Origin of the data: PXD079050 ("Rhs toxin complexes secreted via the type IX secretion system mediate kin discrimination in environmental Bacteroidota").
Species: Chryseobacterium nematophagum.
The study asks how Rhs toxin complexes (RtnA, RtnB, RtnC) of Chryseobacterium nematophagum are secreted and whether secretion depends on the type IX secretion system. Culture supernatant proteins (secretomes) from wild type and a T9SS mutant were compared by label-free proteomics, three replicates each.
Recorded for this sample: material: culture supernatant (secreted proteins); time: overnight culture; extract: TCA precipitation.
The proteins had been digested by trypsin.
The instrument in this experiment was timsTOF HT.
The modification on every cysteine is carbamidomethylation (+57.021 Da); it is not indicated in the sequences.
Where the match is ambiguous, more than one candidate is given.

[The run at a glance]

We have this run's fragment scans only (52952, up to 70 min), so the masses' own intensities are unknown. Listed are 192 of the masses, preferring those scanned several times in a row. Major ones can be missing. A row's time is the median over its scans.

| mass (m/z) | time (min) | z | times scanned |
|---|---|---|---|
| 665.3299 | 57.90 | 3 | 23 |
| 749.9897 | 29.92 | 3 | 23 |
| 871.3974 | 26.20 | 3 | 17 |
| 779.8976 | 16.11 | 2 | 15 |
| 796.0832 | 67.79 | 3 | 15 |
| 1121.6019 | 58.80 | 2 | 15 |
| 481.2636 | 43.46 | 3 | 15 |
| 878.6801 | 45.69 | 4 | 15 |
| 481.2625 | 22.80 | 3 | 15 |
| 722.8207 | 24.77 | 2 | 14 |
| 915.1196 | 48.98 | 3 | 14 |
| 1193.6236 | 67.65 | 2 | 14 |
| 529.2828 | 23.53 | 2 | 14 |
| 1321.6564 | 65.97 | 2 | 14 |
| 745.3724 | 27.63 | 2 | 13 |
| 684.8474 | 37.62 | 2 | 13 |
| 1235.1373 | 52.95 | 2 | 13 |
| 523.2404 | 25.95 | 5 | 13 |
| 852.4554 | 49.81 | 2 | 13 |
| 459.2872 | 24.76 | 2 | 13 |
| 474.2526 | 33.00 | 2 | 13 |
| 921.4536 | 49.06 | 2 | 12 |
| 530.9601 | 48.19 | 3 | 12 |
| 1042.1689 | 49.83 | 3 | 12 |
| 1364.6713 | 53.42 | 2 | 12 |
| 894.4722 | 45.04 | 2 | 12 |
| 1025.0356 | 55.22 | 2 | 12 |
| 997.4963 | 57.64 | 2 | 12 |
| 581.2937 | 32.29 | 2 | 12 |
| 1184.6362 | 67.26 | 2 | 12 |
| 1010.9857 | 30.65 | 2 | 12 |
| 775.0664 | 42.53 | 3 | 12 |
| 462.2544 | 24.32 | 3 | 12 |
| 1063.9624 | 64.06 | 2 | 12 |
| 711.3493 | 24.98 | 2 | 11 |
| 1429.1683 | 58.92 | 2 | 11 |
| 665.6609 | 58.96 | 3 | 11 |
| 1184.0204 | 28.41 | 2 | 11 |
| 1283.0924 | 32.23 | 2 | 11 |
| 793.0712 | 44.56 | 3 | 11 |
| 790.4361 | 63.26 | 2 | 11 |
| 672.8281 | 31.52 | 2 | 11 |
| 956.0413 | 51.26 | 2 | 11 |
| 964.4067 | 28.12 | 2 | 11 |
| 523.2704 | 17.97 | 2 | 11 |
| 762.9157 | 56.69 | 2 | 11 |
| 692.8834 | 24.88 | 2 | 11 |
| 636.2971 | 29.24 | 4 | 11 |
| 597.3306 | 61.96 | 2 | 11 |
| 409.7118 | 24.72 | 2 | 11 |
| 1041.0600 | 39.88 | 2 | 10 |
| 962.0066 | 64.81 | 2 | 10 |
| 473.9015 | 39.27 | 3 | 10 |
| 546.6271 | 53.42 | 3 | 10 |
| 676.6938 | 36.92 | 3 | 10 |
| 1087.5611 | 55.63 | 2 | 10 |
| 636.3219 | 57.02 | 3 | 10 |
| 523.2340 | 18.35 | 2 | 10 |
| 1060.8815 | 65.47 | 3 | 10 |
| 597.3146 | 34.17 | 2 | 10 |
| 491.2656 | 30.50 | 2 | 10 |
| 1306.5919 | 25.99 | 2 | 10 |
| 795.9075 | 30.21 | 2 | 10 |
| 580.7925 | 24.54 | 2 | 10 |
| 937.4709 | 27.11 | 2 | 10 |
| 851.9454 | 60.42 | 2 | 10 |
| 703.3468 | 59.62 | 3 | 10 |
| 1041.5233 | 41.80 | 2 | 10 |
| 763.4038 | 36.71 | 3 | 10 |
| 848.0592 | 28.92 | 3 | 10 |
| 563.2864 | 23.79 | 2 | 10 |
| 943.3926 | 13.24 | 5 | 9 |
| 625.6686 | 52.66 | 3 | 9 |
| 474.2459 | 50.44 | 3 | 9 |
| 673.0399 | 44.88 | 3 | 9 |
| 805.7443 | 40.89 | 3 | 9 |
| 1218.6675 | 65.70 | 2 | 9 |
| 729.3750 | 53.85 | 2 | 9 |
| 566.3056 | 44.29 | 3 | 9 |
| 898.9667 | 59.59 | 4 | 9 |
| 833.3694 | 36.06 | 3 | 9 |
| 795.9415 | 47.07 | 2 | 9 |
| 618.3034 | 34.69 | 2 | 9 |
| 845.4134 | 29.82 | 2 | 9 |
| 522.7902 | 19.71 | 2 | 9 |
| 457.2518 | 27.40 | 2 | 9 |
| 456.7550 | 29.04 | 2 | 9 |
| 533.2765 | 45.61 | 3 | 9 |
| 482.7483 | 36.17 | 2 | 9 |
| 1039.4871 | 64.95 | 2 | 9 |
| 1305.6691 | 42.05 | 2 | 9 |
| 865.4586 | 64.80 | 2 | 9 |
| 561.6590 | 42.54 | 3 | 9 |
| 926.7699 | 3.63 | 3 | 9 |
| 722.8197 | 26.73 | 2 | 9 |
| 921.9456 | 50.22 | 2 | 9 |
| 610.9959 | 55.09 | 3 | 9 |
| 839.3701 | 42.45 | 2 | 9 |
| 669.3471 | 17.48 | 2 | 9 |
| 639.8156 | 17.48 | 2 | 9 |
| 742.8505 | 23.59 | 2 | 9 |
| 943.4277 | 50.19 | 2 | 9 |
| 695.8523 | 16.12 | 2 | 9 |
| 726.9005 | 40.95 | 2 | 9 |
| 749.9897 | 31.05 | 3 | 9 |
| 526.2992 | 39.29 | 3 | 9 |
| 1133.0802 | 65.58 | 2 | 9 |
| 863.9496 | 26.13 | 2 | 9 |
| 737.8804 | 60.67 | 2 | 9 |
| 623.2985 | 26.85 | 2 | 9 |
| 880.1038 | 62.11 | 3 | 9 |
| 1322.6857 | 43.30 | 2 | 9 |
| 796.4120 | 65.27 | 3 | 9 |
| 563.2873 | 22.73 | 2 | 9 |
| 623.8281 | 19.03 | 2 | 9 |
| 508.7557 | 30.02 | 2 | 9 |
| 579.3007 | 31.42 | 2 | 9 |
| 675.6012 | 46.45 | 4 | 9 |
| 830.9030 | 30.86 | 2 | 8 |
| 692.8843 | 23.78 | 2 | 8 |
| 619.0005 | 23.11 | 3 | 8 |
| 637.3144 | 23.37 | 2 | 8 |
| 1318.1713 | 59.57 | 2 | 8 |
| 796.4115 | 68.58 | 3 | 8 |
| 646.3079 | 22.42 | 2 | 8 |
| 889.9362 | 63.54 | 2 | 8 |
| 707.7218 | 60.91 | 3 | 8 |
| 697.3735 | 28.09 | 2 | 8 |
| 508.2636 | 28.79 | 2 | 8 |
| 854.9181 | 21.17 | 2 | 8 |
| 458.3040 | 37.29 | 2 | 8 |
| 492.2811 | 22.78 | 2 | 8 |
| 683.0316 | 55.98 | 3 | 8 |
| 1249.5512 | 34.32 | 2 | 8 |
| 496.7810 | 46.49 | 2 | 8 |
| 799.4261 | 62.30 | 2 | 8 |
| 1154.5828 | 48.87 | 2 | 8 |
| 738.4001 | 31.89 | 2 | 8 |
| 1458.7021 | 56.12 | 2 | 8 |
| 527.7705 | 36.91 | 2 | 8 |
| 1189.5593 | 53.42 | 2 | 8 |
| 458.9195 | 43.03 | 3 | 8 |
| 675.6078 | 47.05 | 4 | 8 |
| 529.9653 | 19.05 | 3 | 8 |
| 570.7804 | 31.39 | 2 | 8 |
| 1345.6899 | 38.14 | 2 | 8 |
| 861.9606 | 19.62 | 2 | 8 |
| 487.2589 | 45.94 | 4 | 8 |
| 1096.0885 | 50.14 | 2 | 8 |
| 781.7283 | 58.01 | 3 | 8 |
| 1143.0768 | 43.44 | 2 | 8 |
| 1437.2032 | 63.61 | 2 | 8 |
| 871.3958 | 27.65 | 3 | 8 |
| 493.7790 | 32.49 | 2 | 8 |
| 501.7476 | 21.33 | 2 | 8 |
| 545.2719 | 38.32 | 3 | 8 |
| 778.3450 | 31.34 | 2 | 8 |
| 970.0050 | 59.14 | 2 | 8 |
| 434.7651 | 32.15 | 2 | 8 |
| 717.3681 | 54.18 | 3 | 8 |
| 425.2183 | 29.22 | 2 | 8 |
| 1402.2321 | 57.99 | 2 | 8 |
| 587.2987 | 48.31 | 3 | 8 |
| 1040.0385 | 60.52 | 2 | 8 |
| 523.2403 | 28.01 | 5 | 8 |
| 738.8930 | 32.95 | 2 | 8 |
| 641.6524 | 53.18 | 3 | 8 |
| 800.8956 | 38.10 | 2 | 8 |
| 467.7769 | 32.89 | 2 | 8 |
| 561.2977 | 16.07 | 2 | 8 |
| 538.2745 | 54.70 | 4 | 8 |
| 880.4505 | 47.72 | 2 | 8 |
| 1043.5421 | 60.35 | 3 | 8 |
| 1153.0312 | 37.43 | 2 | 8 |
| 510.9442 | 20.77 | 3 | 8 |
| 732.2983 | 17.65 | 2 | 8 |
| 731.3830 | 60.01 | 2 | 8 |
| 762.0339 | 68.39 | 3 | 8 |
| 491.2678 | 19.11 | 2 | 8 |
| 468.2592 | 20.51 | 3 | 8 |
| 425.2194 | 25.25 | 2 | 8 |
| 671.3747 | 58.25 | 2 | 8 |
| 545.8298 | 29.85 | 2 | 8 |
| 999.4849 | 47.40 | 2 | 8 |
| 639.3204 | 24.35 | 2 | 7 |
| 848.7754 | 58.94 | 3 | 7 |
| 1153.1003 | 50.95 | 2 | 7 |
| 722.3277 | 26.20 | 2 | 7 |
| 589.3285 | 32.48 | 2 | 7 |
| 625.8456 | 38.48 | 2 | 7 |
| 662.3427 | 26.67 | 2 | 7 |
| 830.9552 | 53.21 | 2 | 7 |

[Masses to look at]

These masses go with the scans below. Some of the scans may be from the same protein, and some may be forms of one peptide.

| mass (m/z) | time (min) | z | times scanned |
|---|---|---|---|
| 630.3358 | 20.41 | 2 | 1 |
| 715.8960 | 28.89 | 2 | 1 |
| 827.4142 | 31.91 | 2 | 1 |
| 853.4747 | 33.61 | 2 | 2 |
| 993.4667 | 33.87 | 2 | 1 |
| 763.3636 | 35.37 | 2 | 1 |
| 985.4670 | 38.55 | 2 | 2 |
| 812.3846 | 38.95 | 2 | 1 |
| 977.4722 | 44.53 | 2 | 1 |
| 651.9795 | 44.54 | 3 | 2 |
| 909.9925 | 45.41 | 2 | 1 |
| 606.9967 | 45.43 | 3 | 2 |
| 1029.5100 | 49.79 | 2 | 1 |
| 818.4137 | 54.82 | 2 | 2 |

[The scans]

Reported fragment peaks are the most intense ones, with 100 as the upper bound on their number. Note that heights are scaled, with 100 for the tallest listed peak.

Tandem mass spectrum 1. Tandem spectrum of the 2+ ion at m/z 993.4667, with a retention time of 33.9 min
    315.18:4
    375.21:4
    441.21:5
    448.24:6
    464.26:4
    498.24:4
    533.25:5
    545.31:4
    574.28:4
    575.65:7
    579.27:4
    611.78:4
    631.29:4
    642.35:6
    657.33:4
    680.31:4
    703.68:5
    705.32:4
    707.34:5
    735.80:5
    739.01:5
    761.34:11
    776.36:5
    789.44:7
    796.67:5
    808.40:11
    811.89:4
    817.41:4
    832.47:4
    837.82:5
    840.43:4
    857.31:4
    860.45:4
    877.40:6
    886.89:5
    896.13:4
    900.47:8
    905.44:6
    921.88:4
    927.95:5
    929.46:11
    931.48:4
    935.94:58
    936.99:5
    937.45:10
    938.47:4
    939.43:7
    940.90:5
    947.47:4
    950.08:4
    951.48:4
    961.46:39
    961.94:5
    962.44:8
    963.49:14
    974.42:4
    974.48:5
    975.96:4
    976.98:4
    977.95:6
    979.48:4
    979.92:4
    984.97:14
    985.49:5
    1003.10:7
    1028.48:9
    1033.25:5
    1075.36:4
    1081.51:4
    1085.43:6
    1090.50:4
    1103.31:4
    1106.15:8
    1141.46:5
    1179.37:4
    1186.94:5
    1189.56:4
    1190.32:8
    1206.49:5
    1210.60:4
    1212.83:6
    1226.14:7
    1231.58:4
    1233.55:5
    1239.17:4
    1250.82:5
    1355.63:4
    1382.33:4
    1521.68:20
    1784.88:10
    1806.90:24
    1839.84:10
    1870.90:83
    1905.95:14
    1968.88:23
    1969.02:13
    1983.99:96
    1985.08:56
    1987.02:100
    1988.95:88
Explained peaks: y4 = 464.26, b11-H2O++ = 631.29, y6 = 707.34, y7 = 808.40, y16++ = 935.94, precursor-CH4SO++ = 961.46, precursor-NH3++ = 984.97, y9-NH3 = 1085.43, y11 = 1355.63, y16-CH4SO = 1806.90, b16 = 1839.84, y16 = 1870.90
Candidate peptides:
- DPFATVRPM(+15.99)M(+15.99)TQDVMSK, 0.90

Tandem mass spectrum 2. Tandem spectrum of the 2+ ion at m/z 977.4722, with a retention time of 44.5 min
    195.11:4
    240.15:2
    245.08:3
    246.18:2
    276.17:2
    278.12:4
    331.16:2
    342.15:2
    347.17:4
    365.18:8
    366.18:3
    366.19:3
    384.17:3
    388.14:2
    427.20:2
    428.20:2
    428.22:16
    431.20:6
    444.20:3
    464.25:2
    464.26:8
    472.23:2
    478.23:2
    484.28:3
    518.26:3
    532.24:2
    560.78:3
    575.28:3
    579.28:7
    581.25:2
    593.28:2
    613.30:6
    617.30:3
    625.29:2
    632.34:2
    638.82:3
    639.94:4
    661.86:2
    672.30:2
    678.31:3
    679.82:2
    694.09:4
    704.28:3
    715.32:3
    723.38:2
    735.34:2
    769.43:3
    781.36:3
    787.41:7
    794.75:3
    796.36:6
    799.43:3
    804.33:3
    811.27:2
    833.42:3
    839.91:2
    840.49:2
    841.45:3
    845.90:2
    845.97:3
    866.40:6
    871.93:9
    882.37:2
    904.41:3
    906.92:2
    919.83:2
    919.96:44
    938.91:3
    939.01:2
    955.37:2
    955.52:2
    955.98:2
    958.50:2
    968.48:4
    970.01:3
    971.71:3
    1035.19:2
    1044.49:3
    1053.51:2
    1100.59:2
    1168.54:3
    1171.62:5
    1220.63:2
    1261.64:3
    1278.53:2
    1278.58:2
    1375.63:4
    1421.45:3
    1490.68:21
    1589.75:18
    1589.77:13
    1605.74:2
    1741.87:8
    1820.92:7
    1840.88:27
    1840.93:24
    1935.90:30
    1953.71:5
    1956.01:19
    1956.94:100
Explained peaks: b3-H2O = 342.15, y3-H2O = 347.17, y3 = 365.18, b4 = 431.20, y4 = 464.25, b5 = 532.24, y5 = 579.28, b6-H2O = 613.30, b12-NH3++ = 679.82, PMMTQD internal = 704.28, b7 = 787.41, b16++ = 904.41, y16++ = 919.96, b12 = 1375.63, b13 = 1490.68, b14 = 1589.75, y15 = 1741.87
Candidate peptides:
- DPFATVRPMMTQDVMSK, 0.99

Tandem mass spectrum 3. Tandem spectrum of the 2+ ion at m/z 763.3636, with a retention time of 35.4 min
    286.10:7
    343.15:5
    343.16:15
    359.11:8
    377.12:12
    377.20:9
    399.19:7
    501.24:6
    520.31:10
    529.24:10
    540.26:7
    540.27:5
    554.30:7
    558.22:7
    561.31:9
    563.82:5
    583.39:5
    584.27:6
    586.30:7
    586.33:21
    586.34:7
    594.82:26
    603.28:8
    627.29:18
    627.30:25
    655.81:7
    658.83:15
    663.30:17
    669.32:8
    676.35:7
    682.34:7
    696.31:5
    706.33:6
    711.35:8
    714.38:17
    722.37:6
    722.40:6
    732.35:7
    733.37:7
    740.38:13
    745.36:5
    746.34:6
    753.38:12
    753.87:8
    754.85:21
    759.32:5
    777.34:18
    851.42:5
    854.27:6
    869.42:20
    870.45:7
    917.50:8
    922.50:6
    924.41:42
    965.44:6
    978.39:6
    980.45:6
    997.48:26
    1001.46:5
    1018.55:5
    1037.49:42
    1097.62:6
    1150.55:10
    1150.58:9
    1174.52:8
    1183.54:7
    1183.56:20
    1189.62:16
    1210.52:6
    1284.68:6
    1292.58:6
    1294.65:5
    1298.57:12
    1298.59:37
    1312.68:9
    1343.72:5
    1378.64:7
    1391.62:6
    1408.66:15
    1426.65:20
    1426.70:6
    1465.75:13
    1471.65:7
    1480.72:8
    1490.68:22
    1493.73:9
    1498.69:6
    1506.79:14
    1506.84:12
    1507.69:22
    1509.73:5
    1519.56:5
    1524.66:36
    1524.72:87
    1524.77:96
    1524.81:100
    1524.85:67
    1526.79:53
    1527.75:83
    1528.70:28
Explained peaks: b3 = 343.16, y3 = 377.20, b4 = 529.24, y4 = 540.27, y5 = 627.30, y6-H2O = 722.37, y6 = 740.38, precursor-NH3++ = 754.85, y7-H2O = 851.42, y7 = 869.42, y8-NH3 = 980.45, y8 = 997.48, y9 = 1183.56, y10 = 1298.59, y11 = 1426.65
Candidate peptides:
- VQDWQELSYTEK, 0.99

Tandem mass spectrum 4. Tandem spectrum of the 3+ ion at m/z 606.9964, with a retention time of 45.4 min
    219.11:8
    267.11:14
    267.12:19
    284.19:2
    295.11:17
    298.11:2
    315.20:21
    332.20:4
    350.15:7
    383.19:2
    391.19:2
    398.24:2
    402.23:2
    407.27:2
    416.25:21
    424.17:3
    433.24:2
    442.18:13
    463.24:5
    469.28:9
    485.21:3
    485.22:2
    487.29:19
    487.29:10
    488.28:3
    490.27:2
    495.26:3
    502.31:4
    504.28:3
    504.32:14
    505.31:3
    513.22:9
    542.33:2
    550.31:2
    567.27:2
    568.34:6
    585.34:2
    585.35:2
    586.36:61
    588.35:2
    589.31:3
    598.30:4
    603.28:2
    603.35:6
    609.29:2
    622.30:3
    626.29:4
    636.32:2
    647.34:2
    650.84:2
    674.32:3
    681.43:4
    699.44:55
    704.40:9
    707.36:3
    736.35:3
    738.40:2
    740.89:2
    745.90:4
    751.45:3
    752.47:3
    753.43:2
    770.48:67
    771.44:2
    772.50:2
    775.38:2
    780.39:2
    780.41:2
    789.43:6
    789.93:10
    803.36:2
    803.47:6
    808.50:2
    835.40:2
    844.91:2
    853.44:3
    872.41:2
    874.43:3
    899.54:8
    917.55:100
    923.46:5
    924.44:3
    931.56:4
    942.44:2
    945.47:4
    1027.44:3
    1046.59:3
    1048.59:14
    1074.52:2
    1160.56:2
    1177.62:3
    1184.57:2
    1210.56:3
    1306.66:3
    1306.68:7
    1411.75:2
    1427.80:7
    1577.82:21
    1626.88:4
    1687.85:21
Explained peaks: b4-NH3 = 383.19, y7++ = 402.23, y3 = 407.27, y4-NH3 = 487.29, y4 = 504.32, y10++ = 589.31, y6 = 704.40, y13++ = 745.90, b14++ = 780.39, y14-H2O++ = 780.41, y7 = 803.47, y15++ = 853.44, y8 = 931.56, y9 = 1046.59, y10 = 1177.62, y11 = 1306.66, y14 = 1577.82, y15-H2O = 1687.85
Candidate peptides:
- LQSAIEMDKVAEPFIK, 0.90
Probable second peptide in the scan: YMFAIVATPAK (2+), giving b2 = 295.11, y3 = 315.20, y4 = 416.25, b3 = 442.18, y5 = 487.29, b4 = 513.22, y6 = 586.36, y7 = 699.44, y8 = 770.48, y9 = 917.55, y10 = 1048.59

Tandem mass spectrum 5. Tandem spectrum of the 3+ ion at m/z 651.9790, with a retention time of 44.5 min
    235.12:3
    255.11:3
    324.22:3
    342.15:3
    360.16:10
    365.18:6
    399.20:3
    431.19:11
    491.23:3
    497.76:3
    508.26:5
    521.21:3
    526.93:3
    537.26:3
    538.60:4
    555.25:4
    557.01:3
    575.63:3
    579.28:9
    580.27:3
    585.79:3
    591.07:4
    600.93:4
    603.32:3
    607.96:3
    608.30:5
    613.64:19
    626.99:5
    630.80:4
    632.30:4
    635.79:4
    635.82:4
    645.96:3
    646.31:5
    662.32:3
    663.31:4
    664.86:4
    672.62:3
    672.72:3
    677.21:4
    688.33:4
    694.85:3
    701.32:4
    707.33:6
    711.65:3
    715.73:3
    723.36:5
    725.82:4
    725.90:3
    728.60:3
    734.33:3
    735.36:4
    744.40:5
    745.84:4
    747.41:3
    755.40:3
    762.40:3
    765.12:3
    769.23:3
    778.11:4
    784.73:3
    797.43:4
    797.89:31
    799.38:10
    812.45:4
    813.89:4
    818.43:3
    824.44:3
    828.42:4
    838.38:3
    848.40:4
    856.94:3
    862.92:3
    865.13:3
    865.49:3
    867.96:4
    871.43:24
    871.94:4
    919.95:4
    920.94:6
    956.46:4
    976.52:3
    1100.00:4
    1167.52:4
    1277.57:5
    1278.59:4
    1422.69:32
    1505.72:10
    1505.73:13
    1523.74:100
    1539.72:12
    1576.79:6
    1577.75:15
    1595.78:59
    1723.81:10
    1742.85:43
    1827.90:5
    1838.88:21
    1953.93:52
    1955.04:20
Same neutral mass as scan 2, at another charge and at about the same time. The peaks in common include scan 2's b4, y3, y5 and y16++.
Explained peaks: b3-H2O = 342.15, b3 = 360.16, y3 = 365.18, b4 = 431.19, b9++ = 508.26, y5 = 579.28, precursor-H2O+++ = 645.96, precursor-NH3+++ = 646.31, y11++ = 662.32, b12++ = 688.33, y6 = 707.33, b13++ = 745.84, y14++ = 797.89, y15-NH3++ = 862.92, y15++ = 871.43, y16++ = 919.95, y10 = 1167.52, y12 = 1422.69, y13-H2O = 1505.73, y13 = 1523.74, y14-H2O = 1576.79, y14-NH3 = 1577.75, y15-H2O = 1723.81, y16 = 1838.88, precursor = 1953.93
Candidate peptides:
- DPFATVRPMMTQDVMSK, 0.98

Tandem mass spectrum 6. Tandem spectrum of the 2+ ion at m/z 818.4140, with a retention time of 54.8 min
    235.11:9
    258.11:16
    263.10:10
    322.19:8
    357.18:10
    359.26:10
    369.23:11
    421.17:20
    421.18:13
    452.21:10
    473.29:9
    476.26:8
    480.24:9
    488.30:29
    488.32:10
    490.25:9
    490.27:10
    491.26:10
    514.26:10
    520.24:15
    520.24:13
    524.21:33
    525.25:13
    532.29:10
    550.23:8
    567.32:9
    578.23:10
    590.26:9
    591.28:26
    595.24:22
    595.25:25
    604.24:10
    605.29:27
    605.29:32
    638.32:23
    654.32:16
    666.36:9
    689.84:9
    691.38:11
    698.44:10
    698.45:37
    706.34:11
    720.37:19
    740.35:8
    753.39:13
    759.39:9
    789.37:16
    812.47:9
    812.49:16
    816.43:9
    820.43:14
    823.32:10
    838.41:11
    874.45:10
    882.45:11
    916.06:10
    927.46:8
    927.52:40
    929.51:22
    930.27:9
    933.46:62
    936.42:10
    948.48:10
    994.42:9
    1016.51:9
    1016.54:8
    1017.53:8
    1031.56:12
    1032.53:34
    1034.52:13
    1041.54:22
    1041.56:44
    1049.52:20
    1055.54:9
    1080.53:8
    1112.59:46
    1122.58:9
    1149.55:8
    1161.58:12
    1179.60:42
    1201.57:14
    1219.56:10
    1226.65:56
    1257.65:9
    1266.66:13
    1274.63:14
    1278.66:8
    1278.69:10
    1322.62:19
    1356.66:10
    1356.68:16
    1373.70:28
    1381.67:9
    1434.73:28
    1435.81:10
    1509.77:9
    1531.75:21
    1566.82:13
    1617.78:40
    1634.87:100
Explained peaks: a2 = 235.11, b2 = 263.10, y3 = 359.26, y4 = 488.30, b4 = 524.21, b5-NH3 = 578.23, b5 = 595.25, y6 = 698.44, y7 = 812.49, y8 = 927.52, y9 = 1041.56, y10 = 1112.59, y11 = 1226.65, y12-NH3 = 1356.68, y12 = 1373.70
Candidate peptides:
- DFFNANDNPIELVK, 0.99
Probable second peptide in the scan: DAAYVAAQNGTIVFVNTLDGSAAGK (3+), giving b3 = 258.11, b4 = 421.17, b5 = 520.24, b6 = 591.28, y7 = 605.29, y10 = 933.46, y11 = 1032.53, y12 = 1179.60, b13 = 1274.63, y13 = 1278.66

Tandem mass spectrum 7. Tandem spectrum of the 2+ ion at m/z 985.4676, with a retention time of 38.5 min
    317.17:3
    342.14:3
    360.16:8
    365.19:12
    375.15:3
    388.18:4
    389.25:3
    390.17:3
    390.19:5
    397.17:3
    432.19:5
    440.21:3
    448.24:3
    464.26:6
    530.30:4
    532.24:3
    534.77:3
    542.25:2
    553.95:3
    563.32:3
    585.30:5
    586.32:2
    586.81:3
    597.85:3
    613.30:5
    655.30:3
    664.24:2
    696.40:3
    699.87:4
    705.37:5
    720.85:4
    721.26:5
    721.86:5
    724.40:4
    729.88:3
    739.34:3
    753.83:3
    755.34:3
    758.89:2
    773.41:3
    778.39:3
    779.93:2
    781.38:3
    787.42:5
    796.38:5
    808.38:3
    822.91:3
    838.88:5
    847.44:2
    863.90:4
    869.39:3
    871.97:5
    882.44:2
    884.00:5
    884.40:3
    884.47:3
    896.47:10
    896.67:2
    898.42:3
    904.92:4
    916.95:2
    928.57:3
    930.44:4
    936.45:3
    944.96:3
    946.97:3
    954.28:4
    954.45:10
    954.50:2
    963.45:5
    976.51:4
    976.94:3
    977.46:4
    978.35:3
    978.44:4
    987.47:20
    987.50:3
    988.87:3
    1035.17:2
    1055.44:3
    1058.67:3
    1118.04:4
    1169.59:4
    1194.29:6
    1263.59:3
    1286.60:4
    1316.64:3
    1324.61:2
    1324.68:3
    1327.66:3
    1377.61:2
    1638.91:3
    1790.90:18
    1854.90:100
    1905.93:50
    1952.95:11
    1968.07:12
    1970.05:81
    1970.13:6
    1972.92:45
Compared with scan 2, this peptide measures about 15.99 Da heavier. The peaks in common include that scan's b5, b7, y3 and y4.
Explained peaks: b3-H2O = 342.14, b3 = 360.16, y3 = 365.19, y4 = 464.26, b5 = 532.24, b6-H2O = 613.30, b13++ = 753.83, b7 = 787.42, y7 = 808.38, b8 = 884.47, precursor-NH3++ = 976.94, b11 = 1263.59, b12-CH4SO = 1327.66, y16-CH4SO = 1790.90, y16 = 1854.90
Candidate peptides:
- DPFATVRPMM(+15.99)TQDVMSK, 0.55
- DPFATVRPM(+15.99)MTQDVMSK, 0.45

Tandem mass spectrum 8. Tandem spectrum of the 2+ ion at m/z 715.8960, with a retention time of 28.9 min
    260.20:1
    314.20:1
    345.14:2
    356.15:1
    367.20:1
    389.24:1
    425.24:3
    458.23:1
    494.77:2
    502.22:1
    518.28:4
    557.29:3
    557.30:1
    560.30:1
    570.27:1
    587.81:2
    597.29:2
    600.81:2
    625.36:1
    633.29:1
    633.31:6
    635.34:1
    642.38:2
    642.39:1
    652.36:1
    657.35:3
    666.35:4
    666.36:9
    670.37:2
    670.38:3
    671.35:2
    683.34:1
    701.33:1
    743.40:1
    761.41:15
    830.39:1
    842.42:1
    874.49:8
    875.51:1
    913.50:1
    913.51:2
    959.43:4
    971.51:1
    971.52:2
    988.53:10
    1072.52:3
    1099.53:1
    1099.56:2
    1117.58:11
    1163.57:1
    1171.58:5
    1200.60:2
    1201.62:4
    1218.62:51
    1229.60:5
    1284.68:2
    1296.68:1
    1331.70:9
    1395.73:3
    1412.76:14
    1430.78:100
Explained peaks: y2 = 260.20, b3 = 314.20, TEN internal = 345.14, y3 = 389.24, b4-H2O = 425.24, y8++ = 494.77, KDEE internal = 502.22, y4 = 518.28, b5 = 557.29, y10-H2O++ = 600.81, y5 = 633.31, a6 = 642.38, b6-H2O = 652.36, y11-H2O++ = 657.35, y11++ = 666.35, b6 = 670.37, y6-H2O = 743.40, y6 = 761.41, y7 = 874.49, b8 = 913.50, y8-NH3 = 971.51, y8 = 988.53, y9-H2O = 1099.56, y9 = 1117.58, b10 = 1171.58, y10-H2O = 1200.60, y10-NH3 = 1201.62, y10 = 1218.62, b11 = 1284.68, y11 = 1331.70, precursor = 1430.78
Candidate peptides:
- VLTENIKDEELK, 0.99

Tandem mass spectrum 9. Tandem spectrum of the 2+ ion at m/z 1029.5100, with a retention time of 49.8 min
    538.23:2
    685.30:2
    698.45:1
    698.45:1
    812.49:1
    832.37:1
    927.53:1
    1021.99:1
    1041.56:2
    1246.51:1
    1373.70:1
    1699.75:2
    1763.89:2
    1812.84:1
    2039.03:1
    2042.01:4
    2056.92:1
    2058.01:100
Relative to scan 6, this peptide measures about 422.19 Da heavier. Recurring here: scan 6's y6, y7, y8, y9 and y12. Shifted by that mass: scan 6's b2 to 685.30 (b5 here).
Explained peaks: b4 = 538.23, b5 = 685.30, y6 = 698.45, y7 = 812.49, b6 = 832.37, y8 = 927.53, y9 = 1041.56, b10 = 1246.51, y12 = 1373.70, b14 = 1699.75, y15 = 1763.89, b15 = 1812.84, precursor = 2058.01
Candidate peptides:
- MYKDFFNANDNPIELVK, 0.90

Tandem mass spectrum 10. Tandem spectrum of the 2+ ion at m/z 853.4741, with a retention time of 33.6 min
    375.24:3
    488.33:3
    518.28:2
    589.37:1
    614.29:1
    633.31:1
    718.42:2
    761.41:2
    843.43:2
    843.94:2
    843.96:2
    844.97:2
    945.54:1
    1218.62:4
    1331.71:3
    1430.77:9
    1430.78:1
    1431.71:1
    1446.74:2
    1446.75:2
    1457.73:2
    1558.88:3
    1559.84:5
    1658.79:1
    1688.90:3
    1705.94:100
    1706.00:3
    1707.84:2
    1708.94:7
Against scan 8, this peptide measures about 275.16 Da heavier. Recurring here: that scan's y4, y5, y6, y10 and y11. Moved by the same mass: scan 8's b3 to 589.37 (b5 here), b6 to 945.54 (b8 here), b10 to 1446.75 (b12 here), b11 to 1559.84 (b13 here).
Explained peaks: b3 = 375.24, b4 = 488.33, y4 = 518.28, b5 = 589.37, y5 = 633.31, b6 = 718.42, y6 = 761.41, precursor-NH3++ = 844.97, b8 = 945.54, y10 = 1218.62, y11 = 1331.71, y12 = 1430.77, b12 = 1446.75, y13 = 1558.88, b13 = 1559.84, precursor = 1705.94
Candidate peptides:
- FKVLTENIKDEELK, 0.99

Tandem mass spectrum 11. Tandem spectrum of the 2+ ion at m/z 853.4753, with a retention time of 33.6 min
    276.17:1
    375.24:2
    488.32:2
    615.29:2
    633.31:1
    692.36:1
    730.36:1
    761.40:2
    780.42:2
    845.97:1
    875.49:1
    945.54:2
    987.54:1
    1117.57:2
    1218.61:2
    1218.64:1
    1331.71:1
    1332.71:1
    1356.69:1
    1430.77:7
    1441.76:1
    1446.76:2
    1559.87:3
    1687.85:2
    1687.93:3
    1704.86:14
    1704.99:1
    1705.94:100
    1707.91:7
The same precursor as scan 10 and at about the same time. The peaks in common include scan 10's b4, b8, b12, y5, y6, y10, y11 and y12.
Explained peaks: b2 = 276.17, b3 = 375.24, b4 = 488.32, y5-H2O = 615.29, y5 = 633.31, y6 = 761.40, b13++ = 780.42, b8 = 945.54, y9 = 1117.57, y10 = 1218.61, y11 = 1331.71, y11 M+1 = 1332.71, y12 = 1430.77, b12 = 1446.76, precursor = 1705.94
Candidate peptides:
- FKVLTENIKDEELK, 0.99

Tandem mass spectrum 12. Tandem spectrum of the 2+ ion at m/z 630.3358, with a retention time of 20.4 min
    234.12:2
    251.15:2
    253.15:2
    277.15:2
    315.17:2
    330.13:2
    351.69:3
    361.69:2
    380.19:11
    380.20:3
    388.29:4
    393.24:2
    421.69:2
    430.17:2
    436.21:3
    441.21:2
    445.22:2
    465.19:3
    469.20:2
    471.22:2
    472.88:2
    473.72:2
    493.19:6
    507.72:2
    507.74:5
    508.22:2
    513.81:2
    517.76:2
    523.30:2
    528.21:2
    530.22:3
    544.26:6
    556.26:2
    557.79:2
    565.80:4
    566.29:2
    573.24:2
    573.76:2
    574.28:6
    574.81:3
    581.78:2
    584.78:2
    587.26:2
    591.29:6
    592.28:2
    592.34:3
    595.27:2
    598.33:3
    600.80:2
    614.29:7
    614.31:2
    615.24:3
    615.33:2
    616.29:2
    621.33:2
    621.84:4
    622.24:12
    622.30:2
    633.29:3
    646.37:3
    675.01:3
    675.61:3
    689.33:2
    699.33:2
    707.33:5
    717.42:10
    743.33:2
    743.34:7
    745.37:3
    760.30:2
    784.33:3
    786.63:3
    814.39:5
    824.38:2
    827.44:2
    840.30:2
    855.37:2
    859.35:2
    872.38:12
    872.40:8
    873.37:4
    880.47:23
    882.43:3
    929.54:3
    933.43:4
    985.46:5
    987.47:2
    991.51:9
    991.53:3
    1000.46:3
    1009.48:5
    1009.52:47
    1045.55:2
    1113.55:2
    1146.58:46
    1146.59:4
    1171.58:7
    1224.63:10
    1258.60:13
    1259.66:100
Explained peaks: b2 = 251.15, AEE internal = 330.13, b3 = 380.19, y3 = 388.29, HEY internal = 430.17, EYAE internal = 493.19, b5 = 614.29, precursor-H2O++ = 621.33, y5 = 646.37, y6 = 717.42, b6 = 743.33, b7 = 872.38, y7 = 880.47, b8 = 985.46, y8-H2O = 991.51, y8 = 1009.52, b9 = 1113.55, y9 = 1146.58, precursor = 1259.66
Candidate peptides:
- LHEYAEEIKK, 0.99

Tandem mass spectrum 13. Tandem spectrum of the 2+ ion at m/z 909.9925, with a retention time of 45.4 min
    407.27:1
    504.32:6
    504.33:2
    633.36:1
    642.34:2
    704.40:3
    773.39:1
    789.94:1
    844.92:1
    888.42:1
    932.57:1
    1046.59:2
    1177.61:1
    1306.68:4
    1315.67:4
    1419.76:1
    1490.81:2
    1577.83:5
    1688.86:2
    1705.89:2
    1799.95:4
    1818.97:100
Same neutral mass as scan 4, in a different charge state and at about the same time. Shared peaks include that scan's y3, y4, y6, y9, y10, y11 and y14.
Explained peaks: y3 = 407.27, y4 = 504.32, y5 = 633.36, b6 = 642.34, y6 = 704.40, b7 = 773.39, y15-NH3++ = 844.92, b8 = 888.42, y9 = 1046.59, y10 = 1177.61, y11 = 1306.68, b12 = 1315.67, y12 = 1419.76, y13 = 1490.81, y14 = 1577.83, y15-NH3 = 1688.86, y15 = 1705.89, precursor = 1818.97
Candidate peptides:
- LQSAIEMDKVAEPFIK, 0.99

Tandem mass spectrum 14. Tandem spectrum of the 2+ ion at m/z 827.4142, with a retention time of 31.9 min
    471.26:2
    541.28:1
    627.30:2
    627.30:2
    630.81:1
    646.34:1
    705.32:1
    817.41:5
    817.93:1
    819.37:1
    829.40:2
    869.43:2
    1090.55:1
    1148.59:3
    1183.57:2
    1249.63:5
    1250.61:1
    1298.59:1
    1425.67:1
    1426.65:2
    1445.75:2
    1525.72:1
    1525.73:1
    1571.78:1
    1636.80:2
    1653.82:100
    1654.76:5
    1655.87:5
Against scan 3, this peptide measures about 128.10 Da heavier. The peaks in common include that scan's y5, y7, y9, y10 and y11. Shifted by that mass: scan 3's b3 to 471.26 (b4 here).
Explained peaks: b4 = 471.26, y5 = 627.30, y11-NH3++ = 705.32, y7 = 869.43, y9 = 1183.57, y10 = 1298.59, y11 = 1426.65, y12 = 1525.72, precursor = 1653.82
Candidate peptides:
- KVQDWQELSYTEK, 0.90

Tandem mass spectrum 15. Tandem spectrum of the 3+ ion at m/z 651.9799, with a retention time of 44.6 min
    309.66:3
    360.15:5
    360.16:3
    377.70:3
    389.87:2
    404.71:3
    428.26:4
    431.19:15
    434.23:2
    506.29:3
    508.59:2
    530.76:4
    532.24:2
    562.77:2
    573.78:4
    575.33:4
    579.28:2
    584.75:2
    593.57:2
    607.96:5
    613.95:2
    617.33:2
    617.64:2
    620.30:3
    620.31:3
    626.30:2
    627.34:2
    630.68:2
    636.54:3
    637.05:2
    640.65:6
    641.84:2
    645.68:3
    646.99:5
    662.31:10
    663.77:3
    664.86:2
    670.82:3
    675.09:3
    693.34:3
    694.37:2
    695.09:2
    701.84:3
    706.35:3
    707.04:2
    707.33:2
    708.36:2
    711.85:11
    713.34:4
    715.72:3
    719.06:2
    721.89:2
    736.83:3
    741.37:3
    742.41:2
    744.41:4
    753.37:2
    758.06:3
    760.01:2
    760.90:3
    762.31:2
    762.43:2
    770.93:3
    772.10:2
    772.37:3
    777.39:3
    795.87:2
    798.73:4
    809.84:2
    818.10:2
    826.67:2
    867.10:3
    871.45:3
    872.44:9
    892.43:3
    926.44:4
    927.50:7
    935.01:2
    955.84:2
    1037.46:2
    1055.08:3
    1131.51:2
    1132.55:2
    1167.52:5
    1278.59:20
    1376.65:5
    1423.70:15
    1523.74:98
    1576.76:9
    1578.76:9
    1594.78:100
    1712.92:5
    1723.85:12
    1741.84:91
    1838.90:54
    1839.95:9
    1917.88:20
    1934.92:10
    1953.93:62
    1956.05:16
Same precursor as scan 5 and at about the same time. Recurring here: that scan's b3, b4, y5, y10, y11++, y13 and y16.
Explained peaks: b3 = 360.15, ATVR internal = 428.26, b4 = 431.19, b5 = 532.24, b10++ = 573.78, y5 = 579.28, y11++ = 662.31, y12++ = 711.85, b13-H2O++ = 736.83, y13-H2O++ = 753.37, y10 = 1167.52, y13 = 1523.74, y14-H2O = 1576.76, y14 = 1594.78, y15-H2O = 1723.85, y15 = 1741.84, y16 = 1838.90, precursor = 1953.93
Candidate peptides:
- DPFATVRPMMTQDVMSK, 0.99

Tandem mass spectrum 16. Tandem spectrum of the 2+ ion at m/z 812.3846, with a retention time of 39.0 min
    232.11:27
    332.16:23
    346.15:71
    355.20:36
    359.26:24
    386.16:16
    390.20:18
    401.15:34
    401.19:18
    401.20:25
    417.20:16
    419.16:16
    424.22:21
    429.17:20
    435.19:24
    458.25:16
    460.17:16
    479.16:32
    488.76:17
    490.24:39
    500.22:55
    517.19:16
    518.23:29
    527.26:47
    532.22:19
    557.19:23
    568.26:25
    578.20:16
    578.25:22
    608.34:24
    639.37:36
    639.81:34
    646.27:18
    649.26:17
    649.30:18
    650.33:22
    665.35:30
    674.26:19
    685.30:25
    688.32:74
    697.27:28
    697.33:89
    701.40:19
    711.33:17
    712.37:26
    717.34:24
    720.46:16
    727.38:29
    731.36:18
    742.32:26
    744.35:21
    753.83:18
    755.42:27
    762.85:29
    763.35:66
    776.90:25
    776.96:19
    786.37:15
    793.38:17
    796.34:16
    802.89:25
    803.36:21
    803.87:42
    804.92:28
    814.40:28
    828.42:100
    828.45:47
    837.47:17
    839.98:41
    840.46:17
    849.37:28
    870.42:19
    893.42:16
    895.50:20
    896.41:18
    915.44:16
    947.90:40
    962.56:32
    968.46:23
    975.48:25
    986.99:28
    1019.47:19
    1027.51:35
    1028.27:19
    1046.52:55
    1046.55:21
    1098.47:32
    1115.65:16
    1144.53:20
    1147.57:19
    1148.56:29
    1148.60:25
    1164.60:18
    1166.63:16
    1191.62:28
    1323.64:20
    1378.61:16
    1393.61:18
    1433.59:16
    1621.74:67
Explained peaks: b3 = 346.15, y3 = 390.20, DMTA internal = 419.16, MDMT internal = 479.16, y4 = 527.26, y11++ = 639.81, b6 = 649.26, y12-H2O++ = 688.32, y12++ = 697.33, y6 = 727.38, y13-H2O++ = 753.83, y13++ = 762.85, b7 = 796.34, precursor-H2O++ = 803.36, precursor-NH3++ = 803.87, y7 = 828.42, y8 = 975.48, y9 = 1046.52, y10 = 1147.57, y12 = 1393.61
Candidate peptides:
- VMDMTAFTLSHENK, 0.99

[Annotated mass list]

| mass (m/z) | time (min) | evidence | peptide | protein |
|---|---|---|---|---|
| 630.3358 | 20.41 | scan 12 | LHEYAEEIKK | pyrH |
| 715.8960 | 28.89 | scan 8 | VLTENIKDEELK | tRNA-(Ms[2]io[6]A)-hydroxylase (A0A3M7TC54) |
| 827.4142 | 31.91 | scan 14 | KVQDWQELSYTEK | GLPGLI family protein (A0A3M7LDD4) |
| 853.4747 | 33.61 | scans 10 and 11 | FKVLTENIKDEELK | tRNA-(Ms[2]io[6]A)-hydroxylase (A0A3M7TC54) |
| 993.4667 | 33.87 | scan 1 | DPFATVRPM(+15.99)M(+15.99)TQDVMSK | GLPGLI family protein (A0A3M7LDD4) |
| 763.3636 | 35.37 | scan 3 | VQDWQELSYTEK | GLPGLI family protein (A0A3M7LDD4) |
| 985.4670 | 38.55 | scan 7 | DPFATVRPMM(+15.99)TQDVMSK (site uncertain) | GLPGLI family protein (A0A3M7LDD4) |
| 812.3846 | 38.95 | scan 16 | VMDMTAFTLSHENK | pyrH |
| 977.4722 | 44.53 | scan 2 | DPFATVRPMMTQDVMSK | GLPGLI family protein (A0A3M7LDD4) |
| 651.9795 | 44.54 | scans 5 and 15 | DPFATVRPMMTQDVMSK | GLPGLI family protein (A0A3M7LDD4) |
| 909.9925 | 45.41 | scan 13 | LQSAIEMDKVAEPFIK | pyrH |
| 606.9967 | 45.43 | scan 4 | LQSAIEMDKVAEPFIK | pyrH |
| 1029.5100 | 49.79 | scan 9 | MYKDFFNANDNPIELVK | GLPGLI family protein (A0A3M7LDD4) |
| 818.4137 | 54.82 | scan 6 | DFFNANDNPIELVK | GLPGLI family protein (A0A3M7LDD4) |

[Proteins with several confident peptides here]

- Scans 1, 2, 3, 5, 6, 7, 9, 14 and 15: 5 peptides of GLPGLI family protein (D1632_01950, A0A3M7LDD4). These scans cover residues 205-217, 243-259 and 278-294 of its 298 residues.
- Scans 4, 12, 13 and 16: 3 peptides of Uridylate kinase (pyrH, A0A3M7TFI6). These scans cover residues 28-37, 98-113 and 193-206 of its 235 residues.
- Scans 8, 10 and 11: 2 peptides of tRNA-(Ms[2]io[6]A)-hydroxylase (D1631_03930, A0A3M7TC54). These scans cover residues 123-136 of its 192 residues.